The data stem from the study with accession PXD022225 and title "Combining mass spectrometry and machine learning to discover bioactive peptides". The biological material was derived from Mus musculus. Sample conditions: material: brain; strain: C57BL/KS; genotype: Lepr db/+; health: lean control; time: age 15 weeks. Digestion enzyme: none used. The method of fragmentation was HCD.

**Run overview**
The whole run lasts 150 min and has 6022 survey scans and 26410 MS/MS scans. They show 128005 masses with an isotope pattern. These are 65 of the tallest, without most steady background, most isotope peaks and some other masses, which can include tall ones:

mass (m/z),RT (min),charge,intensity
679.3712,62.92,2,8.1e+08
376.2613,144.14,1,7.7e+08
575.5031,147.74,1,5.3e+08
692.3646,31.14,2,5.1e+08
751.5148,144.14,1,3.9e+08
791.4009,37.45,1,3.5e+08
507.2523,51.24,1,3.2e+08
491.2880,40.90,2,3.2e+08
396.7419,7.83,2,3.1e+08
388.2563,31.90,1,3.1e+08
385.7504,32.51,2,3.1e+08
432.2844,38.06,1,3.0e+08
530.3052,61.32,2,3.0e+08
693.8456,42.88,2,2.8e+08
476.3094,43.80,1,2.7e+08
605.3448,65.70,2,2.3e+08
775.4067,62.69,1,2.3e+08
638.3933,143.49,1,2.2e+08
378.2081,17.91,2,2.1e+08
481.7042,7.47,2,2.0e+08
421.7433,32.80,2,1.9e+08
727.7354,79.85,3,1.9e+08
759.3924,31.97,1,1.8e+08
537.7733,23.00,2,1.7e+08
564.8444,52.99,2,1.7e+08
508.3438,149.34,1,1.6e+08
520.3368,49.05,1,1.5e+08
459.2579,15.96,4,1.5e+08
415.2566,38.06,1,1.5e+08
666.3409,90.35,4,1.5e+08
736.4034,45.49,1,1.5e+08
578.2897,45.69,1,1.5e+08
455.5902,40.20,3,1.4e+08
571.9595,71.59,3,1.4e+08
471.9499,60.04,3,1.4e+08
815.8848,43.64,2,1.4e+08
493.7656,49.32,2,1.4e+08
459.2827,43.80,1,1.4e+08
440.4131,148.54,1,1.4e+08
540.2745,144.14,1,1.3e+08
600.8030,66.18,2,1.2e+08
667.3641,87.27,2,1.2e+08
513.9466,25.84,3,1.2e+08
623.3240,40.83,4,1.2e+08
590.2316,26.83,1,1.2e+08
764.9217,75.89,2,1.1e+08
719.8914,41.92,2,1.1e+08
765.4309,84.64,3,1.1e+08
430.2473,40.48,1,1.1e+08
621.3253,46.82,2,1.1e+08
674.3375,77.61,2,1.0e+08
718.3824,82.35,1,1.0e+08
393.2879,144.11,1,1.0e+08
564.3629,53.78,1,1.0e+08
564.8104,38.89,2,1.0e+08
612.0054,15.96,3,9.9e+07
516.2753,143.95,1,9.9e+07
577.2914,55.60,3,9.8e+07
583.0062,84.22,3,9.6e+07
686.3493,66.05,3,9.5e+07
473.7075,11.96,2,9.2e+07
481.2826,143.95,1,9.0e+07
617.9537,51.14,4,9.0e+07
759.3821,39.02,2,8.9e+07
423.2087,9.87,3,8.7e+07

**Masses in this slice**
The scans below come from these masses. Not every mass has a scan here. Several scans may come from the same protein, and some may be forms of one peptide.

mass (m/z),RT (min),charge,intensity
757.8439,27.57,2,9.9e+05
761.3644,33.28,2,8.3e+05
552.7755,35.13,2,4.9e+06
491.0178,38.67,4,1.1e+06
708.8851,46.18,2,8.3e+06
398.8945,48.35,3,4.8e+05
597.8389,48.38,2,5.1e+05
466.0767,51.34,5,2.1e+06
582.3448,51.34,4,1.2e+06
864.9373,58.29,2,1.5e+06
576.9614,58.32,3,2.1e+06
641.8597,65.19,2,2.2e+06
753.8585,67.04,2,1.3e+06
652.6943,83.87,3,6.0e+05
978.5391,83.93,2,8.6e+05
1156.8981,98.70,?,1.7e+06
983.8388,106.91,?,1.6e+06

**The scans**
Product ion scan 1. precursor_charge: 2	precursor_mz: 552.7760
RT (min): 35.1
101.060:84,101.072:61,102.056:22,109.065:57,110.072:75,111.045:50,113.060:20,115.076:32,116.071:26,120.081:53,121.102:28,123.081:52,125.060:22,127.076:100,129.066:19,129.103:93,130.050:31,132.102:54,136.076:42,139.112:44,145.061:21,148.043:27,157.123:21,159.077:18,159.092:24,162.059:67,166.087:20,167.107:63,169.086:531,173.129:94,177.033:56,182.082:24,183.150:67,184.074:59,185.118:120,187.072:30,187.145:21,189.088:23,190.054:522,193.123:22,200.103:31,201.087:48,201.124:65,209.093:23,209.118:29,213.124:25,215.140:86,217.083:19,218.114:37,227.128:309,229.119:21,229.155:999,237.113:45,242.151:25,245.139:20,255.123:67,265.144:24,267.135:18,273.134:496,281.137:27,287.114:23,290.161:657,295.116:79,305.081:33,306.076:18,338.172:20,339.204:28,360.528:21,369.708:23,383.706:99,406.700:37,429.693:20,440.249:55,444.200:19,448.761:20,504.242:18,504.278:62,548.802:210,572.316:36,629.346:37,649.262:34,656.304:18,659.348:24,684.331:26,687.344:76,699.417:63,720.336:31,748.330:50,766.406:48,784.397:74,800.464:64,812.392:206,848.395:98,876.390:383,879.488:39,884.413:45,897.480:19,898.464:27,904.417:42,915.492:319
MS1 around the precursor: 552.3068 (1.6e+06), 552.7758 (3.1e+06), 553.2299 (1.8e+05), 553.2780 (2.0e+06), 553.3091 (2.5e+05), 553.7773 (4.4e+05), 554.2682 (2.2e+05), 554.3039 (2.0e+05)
Annotated peaks: no assignments
Proposed peptide: no confident match

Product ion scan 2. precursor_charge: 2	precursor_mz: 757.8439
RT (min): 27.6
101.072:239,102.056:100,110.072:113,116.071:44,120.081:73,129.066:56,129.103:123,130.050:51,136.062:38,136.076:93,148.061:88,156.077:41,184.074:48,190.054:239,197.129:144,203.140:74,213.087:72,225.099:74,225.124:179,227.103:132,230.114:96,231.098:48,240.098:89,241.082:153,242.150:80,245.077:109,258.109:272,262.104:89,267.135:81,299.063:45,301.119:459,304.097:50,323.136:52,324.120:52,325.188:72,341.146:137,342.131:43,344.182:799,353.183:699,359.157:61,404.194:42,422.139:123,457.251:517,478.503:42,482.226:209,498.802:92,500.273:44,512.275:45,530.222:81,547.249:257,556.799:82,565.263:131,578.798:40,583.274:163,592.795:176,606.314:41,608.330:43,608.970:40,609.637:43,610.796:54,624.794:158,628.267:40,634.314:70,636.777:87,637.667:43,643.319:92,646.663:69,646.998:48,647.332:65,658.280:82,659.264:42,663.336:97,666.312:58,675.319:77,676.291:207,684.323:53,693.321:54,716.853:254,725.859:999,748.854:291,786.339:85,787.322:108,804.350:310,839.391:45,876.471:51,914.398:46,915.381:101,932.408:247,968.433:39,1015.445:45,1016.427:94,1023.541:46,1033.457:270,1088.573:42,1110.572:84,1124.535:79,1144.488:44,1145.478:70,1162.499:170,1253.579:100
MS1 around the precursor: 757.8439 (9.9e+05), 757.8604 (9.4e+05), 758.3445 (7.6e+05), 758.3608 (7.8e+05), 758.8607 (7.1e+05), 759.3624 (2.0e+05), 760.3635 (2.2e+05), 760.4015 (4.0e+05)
Annotated peaks: 116.071 -> y1, 675.319 -> y6, 1033.457 -> y10, 1162.499 -> y11, 353.183 -> b4, 482.226 -> b5, 666.312 -> b7, 1015.445 -> y10-18, 1016.427 -> y10-17, 1144.488 -> y11-18, 1145.478 -> y11-17, 325.188 -> a4, 102.056 -> imm. E
Proposed peptide: TGPPESPCACNRVSP
Estimated confidence: fair
From: Transmembrane protein 119 (Tmem119, Q8R138), if the peptide is right

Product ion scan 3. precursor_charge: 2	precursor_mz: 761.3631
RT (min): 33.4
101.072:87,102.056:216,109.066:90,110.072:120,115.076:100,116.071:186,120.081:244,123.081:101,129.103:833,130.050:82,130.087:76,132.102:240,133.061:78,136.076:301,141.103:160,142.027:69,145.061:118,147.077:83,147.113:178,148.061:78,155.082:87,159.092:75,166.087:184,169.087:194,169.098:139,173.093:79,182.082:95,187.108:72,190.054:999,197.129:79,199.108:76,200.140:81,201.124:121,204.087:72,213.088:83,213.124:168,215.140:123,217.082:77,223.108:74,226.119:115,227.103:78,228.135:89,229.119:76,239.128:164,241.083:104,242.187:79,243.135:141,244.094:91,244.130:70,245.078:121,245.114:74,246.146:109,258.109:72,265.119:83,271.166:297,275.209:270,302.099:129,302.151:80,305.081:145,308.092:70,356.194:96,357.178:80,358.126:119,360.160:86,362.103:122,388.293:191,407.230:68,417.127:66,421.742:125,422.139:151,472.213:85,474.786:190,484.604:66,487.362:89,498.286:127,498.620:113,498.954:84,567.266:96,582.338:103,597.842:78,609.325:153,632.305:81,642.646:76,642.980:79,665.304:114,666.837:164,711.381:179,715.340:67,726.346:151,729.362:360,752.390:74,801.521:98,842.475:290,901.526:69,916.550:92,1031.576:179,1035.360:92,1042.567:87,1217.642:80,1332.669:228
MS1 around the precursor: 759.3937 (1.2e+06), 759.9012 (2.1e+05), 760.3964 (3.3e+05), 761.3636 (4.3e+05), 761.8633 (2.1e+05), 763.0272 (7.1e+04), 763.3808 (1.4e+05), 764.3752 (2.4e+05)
Annotated peaks: 147.113 -> y1, 275.209 -> y2, 388.293 -> y3, 487.362 -> y4, 801.521 -> y7, 916.550 -> y8, 1031.576 -> y9, 1217.642 -> y11, 609.325 -> y11^2, 1332.669 -> y12, 666.837 -> y12^2, 190.054 -> b1, 305.081 -> b2, 362.103 -> b3, 1035.360 -> b9, 129.103 -> y1-18, 130.087 -> y1-17, 241.083 -> b2-64, 729.362 -> precursor-64^2, 302.099 -> internal DGE, 417.127 -> internal DGED, 102.056 -> imm. E
Proposed peptide: (+42.01)-M(+15.99)DGEDDSNLVIKK
Estimated confidence: firm
From: PSME3-interacting protein (Psme3ip1, Q91WE2)

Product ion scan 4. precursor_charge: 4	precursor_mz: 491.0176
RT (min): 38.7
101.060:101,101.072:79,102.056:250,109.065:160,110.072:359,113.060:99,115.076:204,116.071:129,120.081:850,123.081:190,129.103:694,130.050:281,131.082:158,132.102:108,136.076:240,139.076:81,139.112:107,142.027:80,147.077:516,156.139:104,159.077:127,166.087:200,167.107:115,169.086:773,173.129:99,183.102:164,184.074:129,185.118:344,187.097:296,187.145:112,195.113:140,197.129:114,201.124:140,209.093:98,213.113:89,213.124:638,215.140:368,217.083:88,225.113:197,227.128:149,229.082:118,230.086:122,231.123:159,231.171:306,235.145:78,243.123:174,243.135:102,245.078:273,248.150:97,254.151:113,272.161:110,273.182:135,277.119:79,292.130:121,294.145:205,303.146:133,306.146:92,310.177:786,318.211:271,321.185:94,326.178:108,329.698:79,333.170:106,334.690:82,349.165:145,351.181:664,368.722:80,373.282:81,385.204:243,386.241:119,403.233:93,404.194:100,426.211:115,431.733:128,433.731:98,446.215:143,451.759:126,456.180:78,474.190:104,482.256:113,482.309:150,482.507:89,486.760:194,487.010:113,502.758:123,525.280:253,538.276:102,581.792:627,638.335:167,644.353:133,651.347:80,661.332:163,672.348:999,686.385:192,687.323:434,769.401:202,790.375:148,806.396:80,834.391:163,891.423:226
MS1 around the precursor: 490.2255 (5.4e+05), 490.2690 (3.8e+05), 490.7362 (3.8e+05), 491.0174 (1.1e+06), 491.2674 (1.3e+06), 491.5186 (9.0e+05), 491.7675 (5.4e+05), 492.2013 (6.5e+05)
Annotated peaks: 166.087 -> y1, 303.146 -> y2, 404.194 -> y3, 661.332 -> y5, 790.375 -> y6, 891.423 -> y7, 446.215 -> y7^2, 502.758 -> y8^2, 538.276 -> y9^2, 581.792 -> y10^2, 638.335 -> y11^2, 686.385 -> b7, 334.690 -> b7-18^2, 486.760 -> precursor-17^4, 102.056 -> imm. E, 110.072 -> imm. H, 120.081 -> imm. F, 487.010 -> precursor-17^4 M+1
Proposed peptide: KVKGDGTISAITEKETHF
Estimated confidence: firm
From: Sodium- and chloride-dependent GABA transporter 3 (Slc6a11, P31650)

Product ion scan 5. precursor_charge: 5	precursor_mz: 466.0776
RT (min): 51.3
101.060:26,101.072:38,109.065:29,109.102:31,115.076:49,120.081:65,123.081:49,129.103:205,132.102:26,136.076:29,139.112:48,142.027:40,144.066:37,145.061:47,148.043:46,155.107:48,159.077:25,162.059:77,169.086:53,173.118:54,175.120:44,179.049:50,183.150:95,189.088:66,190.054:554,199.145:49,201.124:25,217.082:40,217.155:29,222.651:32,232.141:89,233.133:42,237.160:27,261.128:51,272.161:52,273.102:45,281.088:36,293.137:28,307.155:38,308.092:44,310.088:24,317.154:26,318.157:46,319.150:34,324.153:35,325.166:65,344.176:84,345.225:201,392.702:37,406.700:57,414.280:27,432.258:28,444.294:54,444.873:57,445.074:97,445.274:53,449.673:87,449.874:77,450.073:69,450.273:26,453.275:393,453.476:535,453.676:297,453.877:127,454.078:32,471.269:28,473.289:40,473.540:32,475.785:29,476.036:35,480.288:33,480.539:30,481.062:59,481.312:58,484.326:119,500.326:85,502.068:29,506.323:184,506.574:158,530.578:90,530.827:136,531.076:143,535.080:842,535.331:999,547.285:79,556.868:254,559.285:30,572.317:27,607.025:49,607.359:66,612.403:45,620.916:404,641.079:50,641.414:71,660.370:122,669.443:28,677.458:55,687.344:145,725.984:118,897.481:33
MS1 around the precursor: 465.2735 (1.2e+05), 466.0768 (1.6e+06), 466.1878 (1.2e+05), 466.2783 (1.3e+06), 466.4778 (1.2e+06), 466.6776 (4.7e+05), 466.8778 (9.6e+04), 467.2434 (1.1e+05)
Annotated peaks: 175.120 -> y1, 232.141 -> y2, 345.225 -> y3, 173.118 -> y3^2, 444.294 -> y4, 222.651 -> y4^2, 500.326 -> y9^2, 556.868 -> y10^2, 620.916 -> y11^2, 414.280 -> y11^3, 677.458 -> y12^2, 725.984 -> y13^2, 484.326 -> y13^3, 641.079 -> y17^3, 190.054 -> b1, 612.403 -> y11-17^2, 162.059 -> a1, 453.275 -> precursor-64^5, 471.269 -> internal SRVQ, 101.072 -> imm. Q, 453.476 -> precursor-64^5 M+1, 453.676 -> precursor-64^5 M+2, 453.877 -> precursor-64^5 M+3, 641.414 -> y17^3 M+1
Proposed peptide: (+42.01)-M(+15.99)DTSRVQPIKLARVTKVLGR
Estimated confidence: firm
From: Small ribosomal subunit protein eS28 (Rps28, P62858)

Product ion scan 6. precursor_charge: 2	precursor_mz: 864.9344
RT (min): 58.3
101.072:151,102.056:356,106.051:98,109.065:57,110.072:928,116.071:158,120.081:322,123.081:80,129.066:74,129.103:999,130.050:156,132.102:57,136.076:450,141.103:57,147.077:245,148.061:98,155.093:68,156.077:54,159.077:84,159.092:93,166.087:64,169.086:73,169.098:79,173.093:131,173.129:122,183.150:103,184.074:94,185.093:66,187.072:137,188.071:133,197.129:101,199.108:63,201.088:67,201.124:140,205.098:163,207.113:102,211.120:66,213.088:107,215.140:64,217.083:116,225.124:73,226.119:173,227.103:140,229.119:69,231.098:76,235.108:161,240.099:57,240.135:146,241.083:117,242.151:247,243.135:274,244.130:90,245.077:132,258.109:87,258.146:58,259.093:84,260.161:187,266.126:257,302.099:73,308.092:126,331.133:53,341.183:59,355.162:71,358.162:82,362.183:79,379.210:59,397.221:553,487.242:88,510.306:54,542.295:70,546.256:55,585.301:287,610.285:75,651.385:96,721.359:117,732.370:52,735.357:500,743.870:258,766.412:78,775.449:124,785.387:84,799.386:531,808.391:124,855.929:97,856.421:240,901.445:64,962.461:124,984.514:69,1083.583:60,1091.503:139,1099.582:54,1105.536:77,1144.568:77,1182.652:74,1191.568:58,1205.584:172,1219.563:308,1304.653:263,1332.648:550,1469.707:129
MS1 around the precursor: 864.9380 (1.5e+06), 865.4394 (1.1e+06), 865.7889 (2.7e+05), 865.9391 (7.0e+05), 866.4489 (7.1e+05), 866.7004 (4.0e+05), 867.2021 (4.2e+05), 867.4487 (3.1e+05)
Annotated peaks: 132.102 -> y1, 260.161 -> y2, 397.221 -> y3, 510.306 -> y4, 1144.568 -> y9, 585.301 -> b5, 732.370 -> b6, 962.461 -> b8, 1091.503 -> b9, 546.256 -> b9^2, 1219.563 -> b10, 610.285 -> b10^2, 1332.648 -> b11, 1469.707 -> b12, 735.357 -> b12^2, 799.386 -> b13^2, 242.151 -> y2-18, 243.135 -> y2-17, 379.210 -> y3-18, 211.120 -> b2-17, 1191.568 -> a10, 1304.653 -> a11, 855.929 -> precursor-18^2, 856.421 -> precursor-17^2, 358.162 -> internal ELD, 101.072 -> imm. Q, 102.056 -> imm. E, 110.072 -> imm. H, 120.081 -> imm. F
Proposed peptide: ARELDFTEEQIHQI
Estimated confidence: firm
From: Ankyrin-2 (Ank2, Q8C8R3)

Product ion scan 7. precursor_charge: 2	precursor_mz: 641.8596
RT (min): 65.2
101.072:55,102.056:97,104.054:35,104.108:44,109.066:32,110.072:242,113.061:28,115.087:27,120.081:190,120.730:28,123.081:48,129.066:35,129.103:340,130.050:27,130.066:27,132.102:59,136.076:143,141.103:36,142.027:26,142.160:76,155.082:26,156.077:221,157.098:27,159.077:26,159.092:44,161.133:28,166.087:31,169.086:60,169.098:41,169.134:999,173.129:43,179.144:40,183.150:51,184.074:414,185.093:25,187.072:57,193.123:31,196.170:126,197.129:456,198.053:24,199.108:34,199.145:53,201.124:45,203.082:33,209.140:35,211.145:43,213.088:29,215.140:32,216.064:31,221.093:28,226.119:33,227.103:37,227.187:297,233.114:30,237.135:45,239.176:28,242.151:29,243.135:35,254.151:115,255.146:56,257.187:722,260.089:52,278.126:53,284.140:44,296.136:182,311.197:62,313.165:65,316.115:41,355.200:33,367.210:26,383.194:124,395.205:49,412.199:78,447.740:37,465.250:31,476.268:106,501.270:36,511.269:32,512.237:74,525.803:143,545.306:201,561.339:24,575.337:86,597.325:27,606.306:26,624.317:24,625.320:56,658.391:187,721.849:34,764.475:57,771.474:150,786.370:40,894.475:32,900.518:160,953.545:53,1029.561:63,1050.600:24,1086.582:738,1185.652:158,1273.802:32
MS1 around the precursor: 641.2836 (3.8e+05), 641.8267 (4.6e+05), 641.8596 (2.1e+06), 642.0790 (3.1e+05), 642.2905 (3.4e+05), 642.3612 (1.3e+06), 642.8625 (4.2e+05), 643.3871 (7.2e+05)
Annotated peaks: 233.114 -> y2, 545.306 -> y5, 658.391 -> y6, 771.474 -> y7, 900.518 -> y8, 1029.561 -> y9, 1086.582 -> y10, 1185.652 -> y11, 197.129 -> b2, 254.151 -> b3, 383.194 -> b4, 512.237 -> b5, 625.320 -> b6, 476.268 -> b9^2, 1050.600 -> b10, 525.803 -> b10^2, 575.337 -> b11^2, 169.134 -> a2, 355.200 -> a4, 597.325 -> a6, 129.103 -> internal VG-28, 157.098 -> internal VG, 159.077 -> internal GE-28, 187.072 -> internal GE, 199.145 -> internal VV, 215.140 -> internal EL-28, 243.135 -> internal EL, 316.115 -> internal GEE, 102.056 -> imm. E
Proposed peptide: PVGEELLGRVVD
Estimated confidence: firm
From: ATP synthase F(1) complex subunit alpha, mitochondrial (Atp5f1a, Q03265)

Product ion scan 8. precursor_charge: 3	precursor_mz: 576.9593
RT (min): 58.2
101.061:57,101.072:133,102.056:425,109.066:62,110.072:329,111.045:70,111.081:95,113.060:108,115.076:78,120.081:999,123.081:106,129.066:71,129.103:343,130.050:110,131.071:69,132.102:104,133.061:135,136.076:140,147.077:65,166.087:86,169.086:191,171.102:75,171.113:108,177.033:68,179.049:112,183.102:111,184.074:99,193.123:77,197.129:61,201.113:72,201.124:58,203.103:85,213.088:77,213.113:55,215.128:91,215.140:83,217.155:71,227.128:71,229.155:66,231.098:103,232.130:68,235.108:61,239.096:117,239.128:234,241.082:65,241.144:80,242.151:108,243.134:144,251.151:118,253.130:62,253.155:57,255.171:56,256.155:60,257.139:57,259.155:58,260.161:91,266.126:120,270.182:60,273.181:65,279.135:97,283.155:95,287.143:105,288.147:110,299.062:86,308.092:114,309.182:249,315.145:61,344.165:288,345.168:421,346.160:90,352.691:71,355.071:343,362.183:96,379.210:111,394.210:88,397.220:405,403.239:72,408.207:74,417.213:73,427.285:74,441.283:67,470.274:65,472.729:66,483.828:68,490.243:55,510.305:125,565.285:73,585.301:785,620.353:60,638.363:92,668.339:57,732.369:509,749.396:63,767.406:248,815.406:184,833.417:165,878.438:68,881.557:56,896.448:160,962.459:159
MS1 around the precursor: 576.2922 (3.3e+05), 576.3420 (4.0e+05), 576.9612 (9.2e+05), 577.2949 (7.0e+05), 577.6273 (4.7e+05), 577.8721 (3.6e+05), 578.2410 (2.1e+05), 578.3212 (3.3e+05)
Same neutral mass as scan 6, in a different charge state and at about the same time. Shared peaks include scan 6's b5, b6, b8, y1, y2, y3 and y4.
Annotated peaks: 132.102 -> y1, 260.161 -> y2, 397.220 -> y3, 510.305 -> y4, 638.363 -> y5, 767.406 -> y6, 896.448 -> y7, 470.274 -> b4, 585.301 -> b5, 732.369 -> b6, 833.417 -> b7, 417.213 -> b7^2, 962.459 -> b8, 242.151 -> y2-18, 243.134 -> y2-17, 379.210 -> y3-18, 749.396 -> y6-18, 878.438 -> y7-18, 490.243 -> y8-18^2, 227.128 -> b4-17^2, 815.406 -> b7-18, 408.207 -> b7-18^2, 472.729 -> b8-18^2, 101.072 -> imm. Q, 102.056 -> imm. E, 110.072 -> imm. H, 120.081 -> imm. F
Proposed peptide: ARELDFTEEQIHQI
Estimated confidence: firm
From: Ankyrin-2 (Ank2, Q8C8R3)

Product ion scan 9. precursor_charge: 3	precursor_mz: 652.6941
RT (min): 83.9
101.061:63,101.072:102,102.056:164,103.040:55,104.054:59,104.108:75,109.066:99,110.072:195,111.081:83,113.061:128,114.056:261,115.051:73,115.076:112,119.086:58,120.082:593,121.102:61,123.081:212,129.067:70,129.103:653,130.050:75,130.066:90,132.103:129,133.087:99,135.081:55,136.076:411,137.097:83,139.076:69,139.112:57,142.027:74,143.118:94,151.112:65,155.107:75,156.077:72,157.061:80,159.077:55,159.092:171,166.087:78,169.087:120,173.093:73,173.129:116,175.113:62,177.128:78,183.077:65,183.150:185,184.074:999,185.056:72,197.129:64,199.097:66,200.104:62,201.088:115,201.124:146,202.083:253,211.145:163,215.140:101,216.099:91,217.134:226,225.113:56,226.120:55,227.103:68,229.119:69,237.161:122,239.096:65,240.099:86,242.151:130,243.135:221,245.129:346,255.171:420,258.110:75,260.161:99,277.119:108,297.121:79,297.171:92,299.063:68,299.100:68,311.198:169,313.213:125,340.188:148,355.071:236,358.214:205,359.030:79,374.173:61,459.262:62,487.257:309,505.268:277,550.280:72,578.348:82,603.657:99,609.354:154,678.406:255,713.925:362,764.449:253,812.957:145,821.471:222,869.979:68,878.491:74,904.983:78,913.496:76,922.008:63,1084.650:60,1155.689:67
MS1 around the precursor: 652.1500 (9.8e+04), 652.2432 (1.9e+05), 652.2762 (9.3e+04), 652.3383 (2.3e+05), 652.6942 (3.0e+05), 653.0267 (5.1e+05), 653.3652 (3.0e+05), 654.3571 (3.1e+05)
Annotated peaks: 132.103 -> y1, 260.161 -> y2, 1084.650 -> y9, 1155.689 -> y10, 578.348 -> y10^2, 678.406 -> y12^2, 713.925 -> y13^2, 764.449 -> y14^2, 821.471 -> y15^2, 878.491 -> y16^2, 922.008 -> y17^2, 114.056 -> b1, 201.088 -> b2, 242.151 -> y2-18, 243.135 -> y2-17, 812.957 -> y15-17^2, 869.979 -> y16-17^2, 913.496 -> y17-17^2, 183.077 -> b2-18, 297.121 -> b3-18, 173.093 -> a2, 101.072 -> imm. Q, 102.056 -> imm. E
Proposed peptide: (+42.01)-ASNNTASIAQARKLVEQL
Estimated confidence: firm
From: Guanine nucleotide-binding protein G(I)/G(S)/G(O) subunit gamma-2 (Gng2, P63213)

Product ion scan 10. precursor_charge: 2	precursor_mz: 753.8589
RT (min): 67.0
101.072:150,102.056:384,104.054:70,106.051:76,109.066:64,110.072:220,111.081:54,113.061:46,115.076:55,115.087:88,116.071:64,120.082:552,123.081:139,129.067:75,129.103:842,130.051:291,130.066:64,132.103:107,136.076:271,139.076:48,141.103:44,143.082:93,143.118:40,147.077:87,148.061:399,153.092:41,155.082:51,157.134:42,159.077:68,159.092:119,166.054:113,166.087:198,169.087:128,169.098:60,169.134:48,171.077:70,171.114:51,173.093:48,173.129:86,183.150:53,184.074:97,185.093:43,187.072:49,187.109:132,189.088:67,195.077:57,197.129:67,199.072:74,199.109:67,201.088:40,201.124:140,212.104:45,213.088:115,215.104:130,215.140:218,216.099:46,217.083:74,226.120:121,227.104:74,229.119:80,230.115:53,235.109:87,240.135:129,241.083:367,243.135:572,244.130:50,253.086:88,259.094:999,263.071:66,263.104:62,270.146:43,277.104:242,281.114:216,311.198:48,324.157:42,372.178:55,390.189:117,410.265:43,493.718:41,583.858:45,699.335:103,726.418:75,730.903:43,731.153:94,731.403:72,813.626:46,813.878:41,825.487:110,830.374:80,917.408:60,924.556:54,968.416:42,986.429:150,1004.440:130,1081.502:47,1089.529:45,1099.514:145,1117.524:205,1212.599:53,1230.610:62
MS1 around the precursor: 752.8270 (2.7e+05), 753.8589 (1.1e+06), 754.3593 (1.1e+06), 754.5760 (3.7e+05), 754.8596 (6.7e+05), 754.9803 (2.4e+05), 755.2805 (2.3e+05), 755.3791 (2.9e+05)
Annotated peaks: 148.061 -> y1, 277.104 -> y2, 390.189 -> y3, 240.135 -> b2, 699.335 -> b7, 830.374 -> b8, 917.408 -> b9, 1004.440 -> b10, 1117.524 -> b11, 1230.610 -> b12, 130.051 -> y1-18, 259.094 -> y2-18, 372.178 -> y3-18, 324.157 -> b3-17, 986.429 -> b10-18, 493.718 -> b10-18^2, 1099.514 -> b11-18, 1212.599 -> b12-18, 1089.529 -> a11, 212.104 -> internal GTA-18, 230.115 -> internal GTA, 101.072 -> imm. Q, 102.056 -> imm. E, 104.054 -> imm. M
Proposed peptide: (-17.03)-QKTGTAEMSSILEE
Estimated confidence: firm
From: ATP synthase F(1) complex subunit alpha, mitochondrial (Atp5f1a, Q03265)

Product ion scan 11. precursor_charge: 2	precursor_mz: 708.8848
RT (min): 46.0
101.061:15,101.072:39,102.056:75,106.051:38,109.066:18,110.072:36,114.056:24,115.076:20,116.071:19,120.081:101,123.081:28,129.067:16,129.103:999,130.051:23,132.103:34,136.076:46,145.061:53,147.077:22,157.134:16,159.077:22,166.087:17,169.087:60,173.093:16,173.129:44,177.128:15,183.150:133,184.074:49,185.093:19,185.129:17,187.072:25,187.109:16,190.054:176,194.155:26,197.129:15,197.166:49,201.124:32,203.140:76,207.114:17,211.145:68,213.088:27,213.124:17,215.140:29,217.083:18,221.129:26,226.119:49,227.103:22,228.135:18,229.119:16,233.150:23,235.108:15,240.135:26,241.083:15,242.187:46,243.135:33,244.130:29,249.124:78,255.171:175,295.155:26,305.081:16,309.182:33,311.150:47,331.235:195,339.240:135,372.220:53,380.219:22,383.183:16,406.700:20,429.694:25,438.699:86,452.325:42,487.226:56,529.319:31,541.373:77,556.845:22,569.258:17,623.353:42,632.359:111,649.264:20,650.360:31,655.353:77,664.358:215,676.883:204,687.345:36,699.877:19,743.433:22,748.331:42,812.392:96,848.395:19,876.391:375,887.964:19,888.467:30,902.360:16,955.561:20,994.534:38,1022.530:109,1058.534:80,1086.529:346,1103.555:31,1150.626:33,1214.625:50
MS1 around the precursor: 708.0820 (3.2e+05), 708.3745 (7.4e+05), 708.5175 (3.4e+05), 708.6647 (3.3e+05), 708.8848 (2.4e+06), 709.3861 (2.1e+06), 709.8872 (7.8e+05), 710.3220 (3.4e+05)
Annotated peaks: 203.140 -> y2, 331.235 -> y3, 541.373 -> y5, 556.845 -> y10^2, 190.054 -> b1, 305.081 -> b2, 649.264 -> b5, 748.331 -> b6, 876.391 -> b7, 438.699 -> b7^2, 487.226 -> b8^2, 1086.529 -> b9, 1214.625 -> b10, 664.358 -> b11^2, 185.129 -> y2-18, 241.083 -> b2-64, 812.392 -> b7-64, 429.694 -> b7-18^2, 1022.530 -> b9-64, 1150.626 -> b10-64, 655.353 -> b11-18^2, 848.395 -> a7, 1058.534 -> a9, 676.883 -> precursor-64^2, 699.877 -> precursor-18^2, 339.240 -> internal PIK, 452.325 -> internal PIKL, 101.072 -> imm. Q
Proposed peptide: (+42.01)-M(+15.99)DTSRVQPIKLA
Estimated confidence: firm
From: Small ribosomal subunit protein eS28 (Rps28, P62858)

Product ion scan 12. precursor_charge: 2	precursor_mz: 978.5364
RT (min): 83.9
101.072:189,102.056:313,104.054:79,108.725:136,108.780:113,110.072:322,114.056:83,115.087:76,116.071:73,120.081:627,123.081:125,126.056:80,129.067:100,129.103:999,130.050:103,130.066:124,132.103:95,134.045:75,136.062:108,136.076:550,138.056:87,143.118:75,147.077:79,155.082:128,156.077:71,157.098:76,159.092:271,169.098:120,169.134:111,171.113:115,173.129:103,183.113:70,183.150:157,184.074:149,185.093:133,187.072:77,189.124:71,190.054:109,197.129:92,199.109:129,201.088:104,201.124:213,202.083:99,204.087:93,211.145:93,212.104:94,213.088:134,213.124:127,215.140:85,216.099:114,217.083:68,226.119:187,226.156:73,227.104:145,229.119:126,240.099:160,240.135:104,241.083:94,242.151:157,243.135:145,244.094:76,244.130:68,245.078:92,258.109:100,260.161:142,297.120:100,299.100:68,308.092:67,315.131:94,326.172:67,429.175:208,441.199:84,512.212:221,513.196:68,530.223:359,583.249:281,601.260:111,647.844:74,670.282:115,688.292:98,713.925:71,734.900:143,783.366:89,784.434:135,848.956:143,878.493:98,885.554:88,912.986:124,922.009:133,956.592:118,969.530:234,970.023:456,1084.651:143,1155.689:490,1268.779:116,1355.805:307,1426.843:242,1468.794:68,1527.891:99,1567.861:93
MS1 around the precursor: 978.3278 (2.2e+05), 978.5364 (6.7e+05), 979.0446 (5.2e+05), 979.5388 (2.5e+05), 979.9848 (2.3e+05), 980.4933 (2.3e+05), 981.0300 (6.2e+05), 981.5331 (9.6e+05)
The same neutral mass as scan 9, in a different charge state and at about the same time. Recurring here: that scan's b2, y1, y2, y9, y10, y13^2, y16^2 and y17^2.
Annotated peaks: 132.103 -> y1, 260.161 -> y2, 885.554 -> y7, 956.592 -> y8, 1084.651 -> y9, 1155.689 -> y10, 1268.779 -> y11, 1355.805 -> y12, 1426.843 -> y13, 713.925 -> y13^2, 1527.891 -> y14, 878.493 -> y16^2, 922.009 -> y17^2, 114.056 -> b1, 201.088 -> b2, 315.131 -> b3, 429.175 -> b4, 530.223 -> b5, 601.260 -> b6, 688.292 -> b7, 1468.794 -> b14, 734.900 -> b14^2, 1567.861 -> b15, 784.434 -> b15^2, 848.956 -> b16^2, 912.986 -> b17^2, 242.151 -> y2-18, 243.135 -> y2-17, 297.120 -> b3-18, 512.212 -> b5-18, 513.196 -> b5-17, 583.249 -> b6-18, 670.282 -> b7-18, 783.366 -> b8-18, 969.530 -> precursor-18^2, 970.023 -> precursor-17^2, 101.072 -> imm. Q, 102.056 -> imm. E
Proposed peptide: (+42.01)-ASNNTASIAQARKLVEQL
Estimated confidence: firm
From: Guanine nucleotide-binding protein G(I)/G(S)/G(O) subunit gamma-2 (Gng2, P63213)

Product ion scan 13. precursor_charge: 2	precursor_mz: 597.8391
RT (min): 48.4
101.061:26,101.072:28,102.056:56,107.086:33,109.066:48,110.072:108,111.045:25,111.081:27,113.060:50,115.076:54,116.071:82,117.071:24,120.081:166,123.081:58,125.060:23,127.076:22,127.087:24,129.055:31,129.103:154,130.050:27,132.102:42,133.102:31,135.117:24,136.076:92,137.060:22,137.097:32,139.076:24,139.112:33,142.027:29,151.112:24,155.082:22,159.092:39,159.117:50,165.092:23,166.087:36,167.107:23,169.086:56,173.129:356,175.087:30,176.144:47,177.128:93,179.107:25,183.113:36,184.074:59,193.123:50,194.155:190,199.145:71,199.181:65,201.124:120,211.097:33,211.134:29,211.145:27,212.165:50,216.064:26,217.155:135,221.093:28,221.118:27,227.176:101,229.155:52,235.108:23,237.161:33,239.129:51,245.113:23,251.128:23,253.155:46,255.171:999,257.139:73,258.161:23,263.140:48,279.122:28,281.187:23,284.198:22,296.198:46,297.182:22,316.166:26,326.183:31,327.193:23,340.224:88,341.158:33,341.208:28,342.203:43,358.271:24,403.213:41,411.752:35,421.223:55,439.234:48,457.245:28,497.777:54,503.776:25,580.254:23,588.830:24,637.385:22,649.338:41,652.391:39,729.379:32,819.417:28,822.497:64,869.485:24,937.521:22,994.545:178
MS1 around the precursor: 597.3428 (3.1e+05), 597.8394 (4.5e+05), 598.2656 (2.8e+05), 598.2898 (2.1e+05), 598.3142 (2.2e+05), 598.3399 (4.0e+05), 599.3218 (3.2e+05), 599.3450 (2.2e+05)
Annotated peaks: 132.102 -> y1, 326.183 -> y3, 652.391 -> y6, 822.497 -> y8, 411.752 -> y8^2, 937.521 -> y9, 994.545 -> y10, 497.777 -> y10^2, 201.124 -> b2, 869.485 -> b9, 503.776 -> b10^2, 183.113 -> b2-18, 173.129 -> a2, 588.830 -> precursor-18^2, 110.072 -> imm. H
Proposed peptide: SIGDGIARVHGL
Estimated confidence: good
From: ATP synthase F(1) complex subunit alpha, mitochondrial (Atp5f1a, Q03265)

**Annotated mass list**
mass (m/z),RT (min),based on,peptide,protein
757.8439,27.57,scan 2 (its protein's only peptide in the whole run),TGPPESPCACNRVSP (uncertain),"Tmem119, if the peptide is right (rests on one peptide)"
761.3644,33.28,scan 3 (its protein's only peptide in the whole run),(+42.01)-M(+15.99)DGEDDSNLVIKK,Psme3ip1 (rests on one peptide)
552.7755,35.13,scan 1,not assigned,-
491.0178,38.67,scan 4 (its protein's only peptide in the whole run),KVKGDGTISAITEKETHF,Slc6a11 (rests on one peptide)
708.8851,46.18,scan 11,(+42.01)-M(+15.99)DTSRVQPIKLA,Rps28
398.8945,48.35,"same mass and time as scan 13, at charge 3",SIGDGIARVHGL,Atp5f1a
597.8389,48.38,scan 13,SIGDGIARVHGL,Atp5f1a
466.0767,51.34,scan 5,(+42.01)-M(+15.99)DTSRVQPIKLARVTKVLGR,Rps28
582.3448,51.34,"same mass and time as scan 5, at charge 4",(+42.01)-M(+15.99)DTSRVQPIKLARVTKVLGR,Rps28
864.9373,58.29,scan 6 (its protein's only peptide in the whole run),ARELDFTEEQIHQI,Ank2 (rests on one peptide)
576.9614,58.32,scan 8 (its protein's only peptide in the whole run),ARELDFTEEQIHQI,Ank2 (rests on one peptide)
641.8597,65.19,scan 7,PVGEELLGRVVD,Atp5f1a
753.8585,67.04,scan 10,(-17.03)-QKTGTAEMSSILEE,Atp5f1a
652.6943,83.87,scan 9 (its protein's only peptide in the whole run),(+42.01)-ASNNTASIAQARKLVEQL,Gng2 (rests on one peptide)
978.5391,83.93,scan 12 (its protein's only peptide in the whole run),(+42.01)-ASNNTASIAQARKLVEQL,Gng2 (rests on one peptide)
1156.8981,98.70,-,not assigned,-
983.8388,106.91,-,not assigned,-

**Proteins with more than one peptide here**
- Scans 5 and 11: 2 peptides of Small ribosomal subunit protein eS28 (Rps28, P62858). These scans cover residues 1-20 of its 69 residues.
- Scans 7, 10 and 13: 3 peptides of ATP synthase F(1) complex subunit alpha, mitochondrial (Atp5f1a, Q03265). These scans cover residues 44-57, 76-87 and 141-152 of its 553 residues.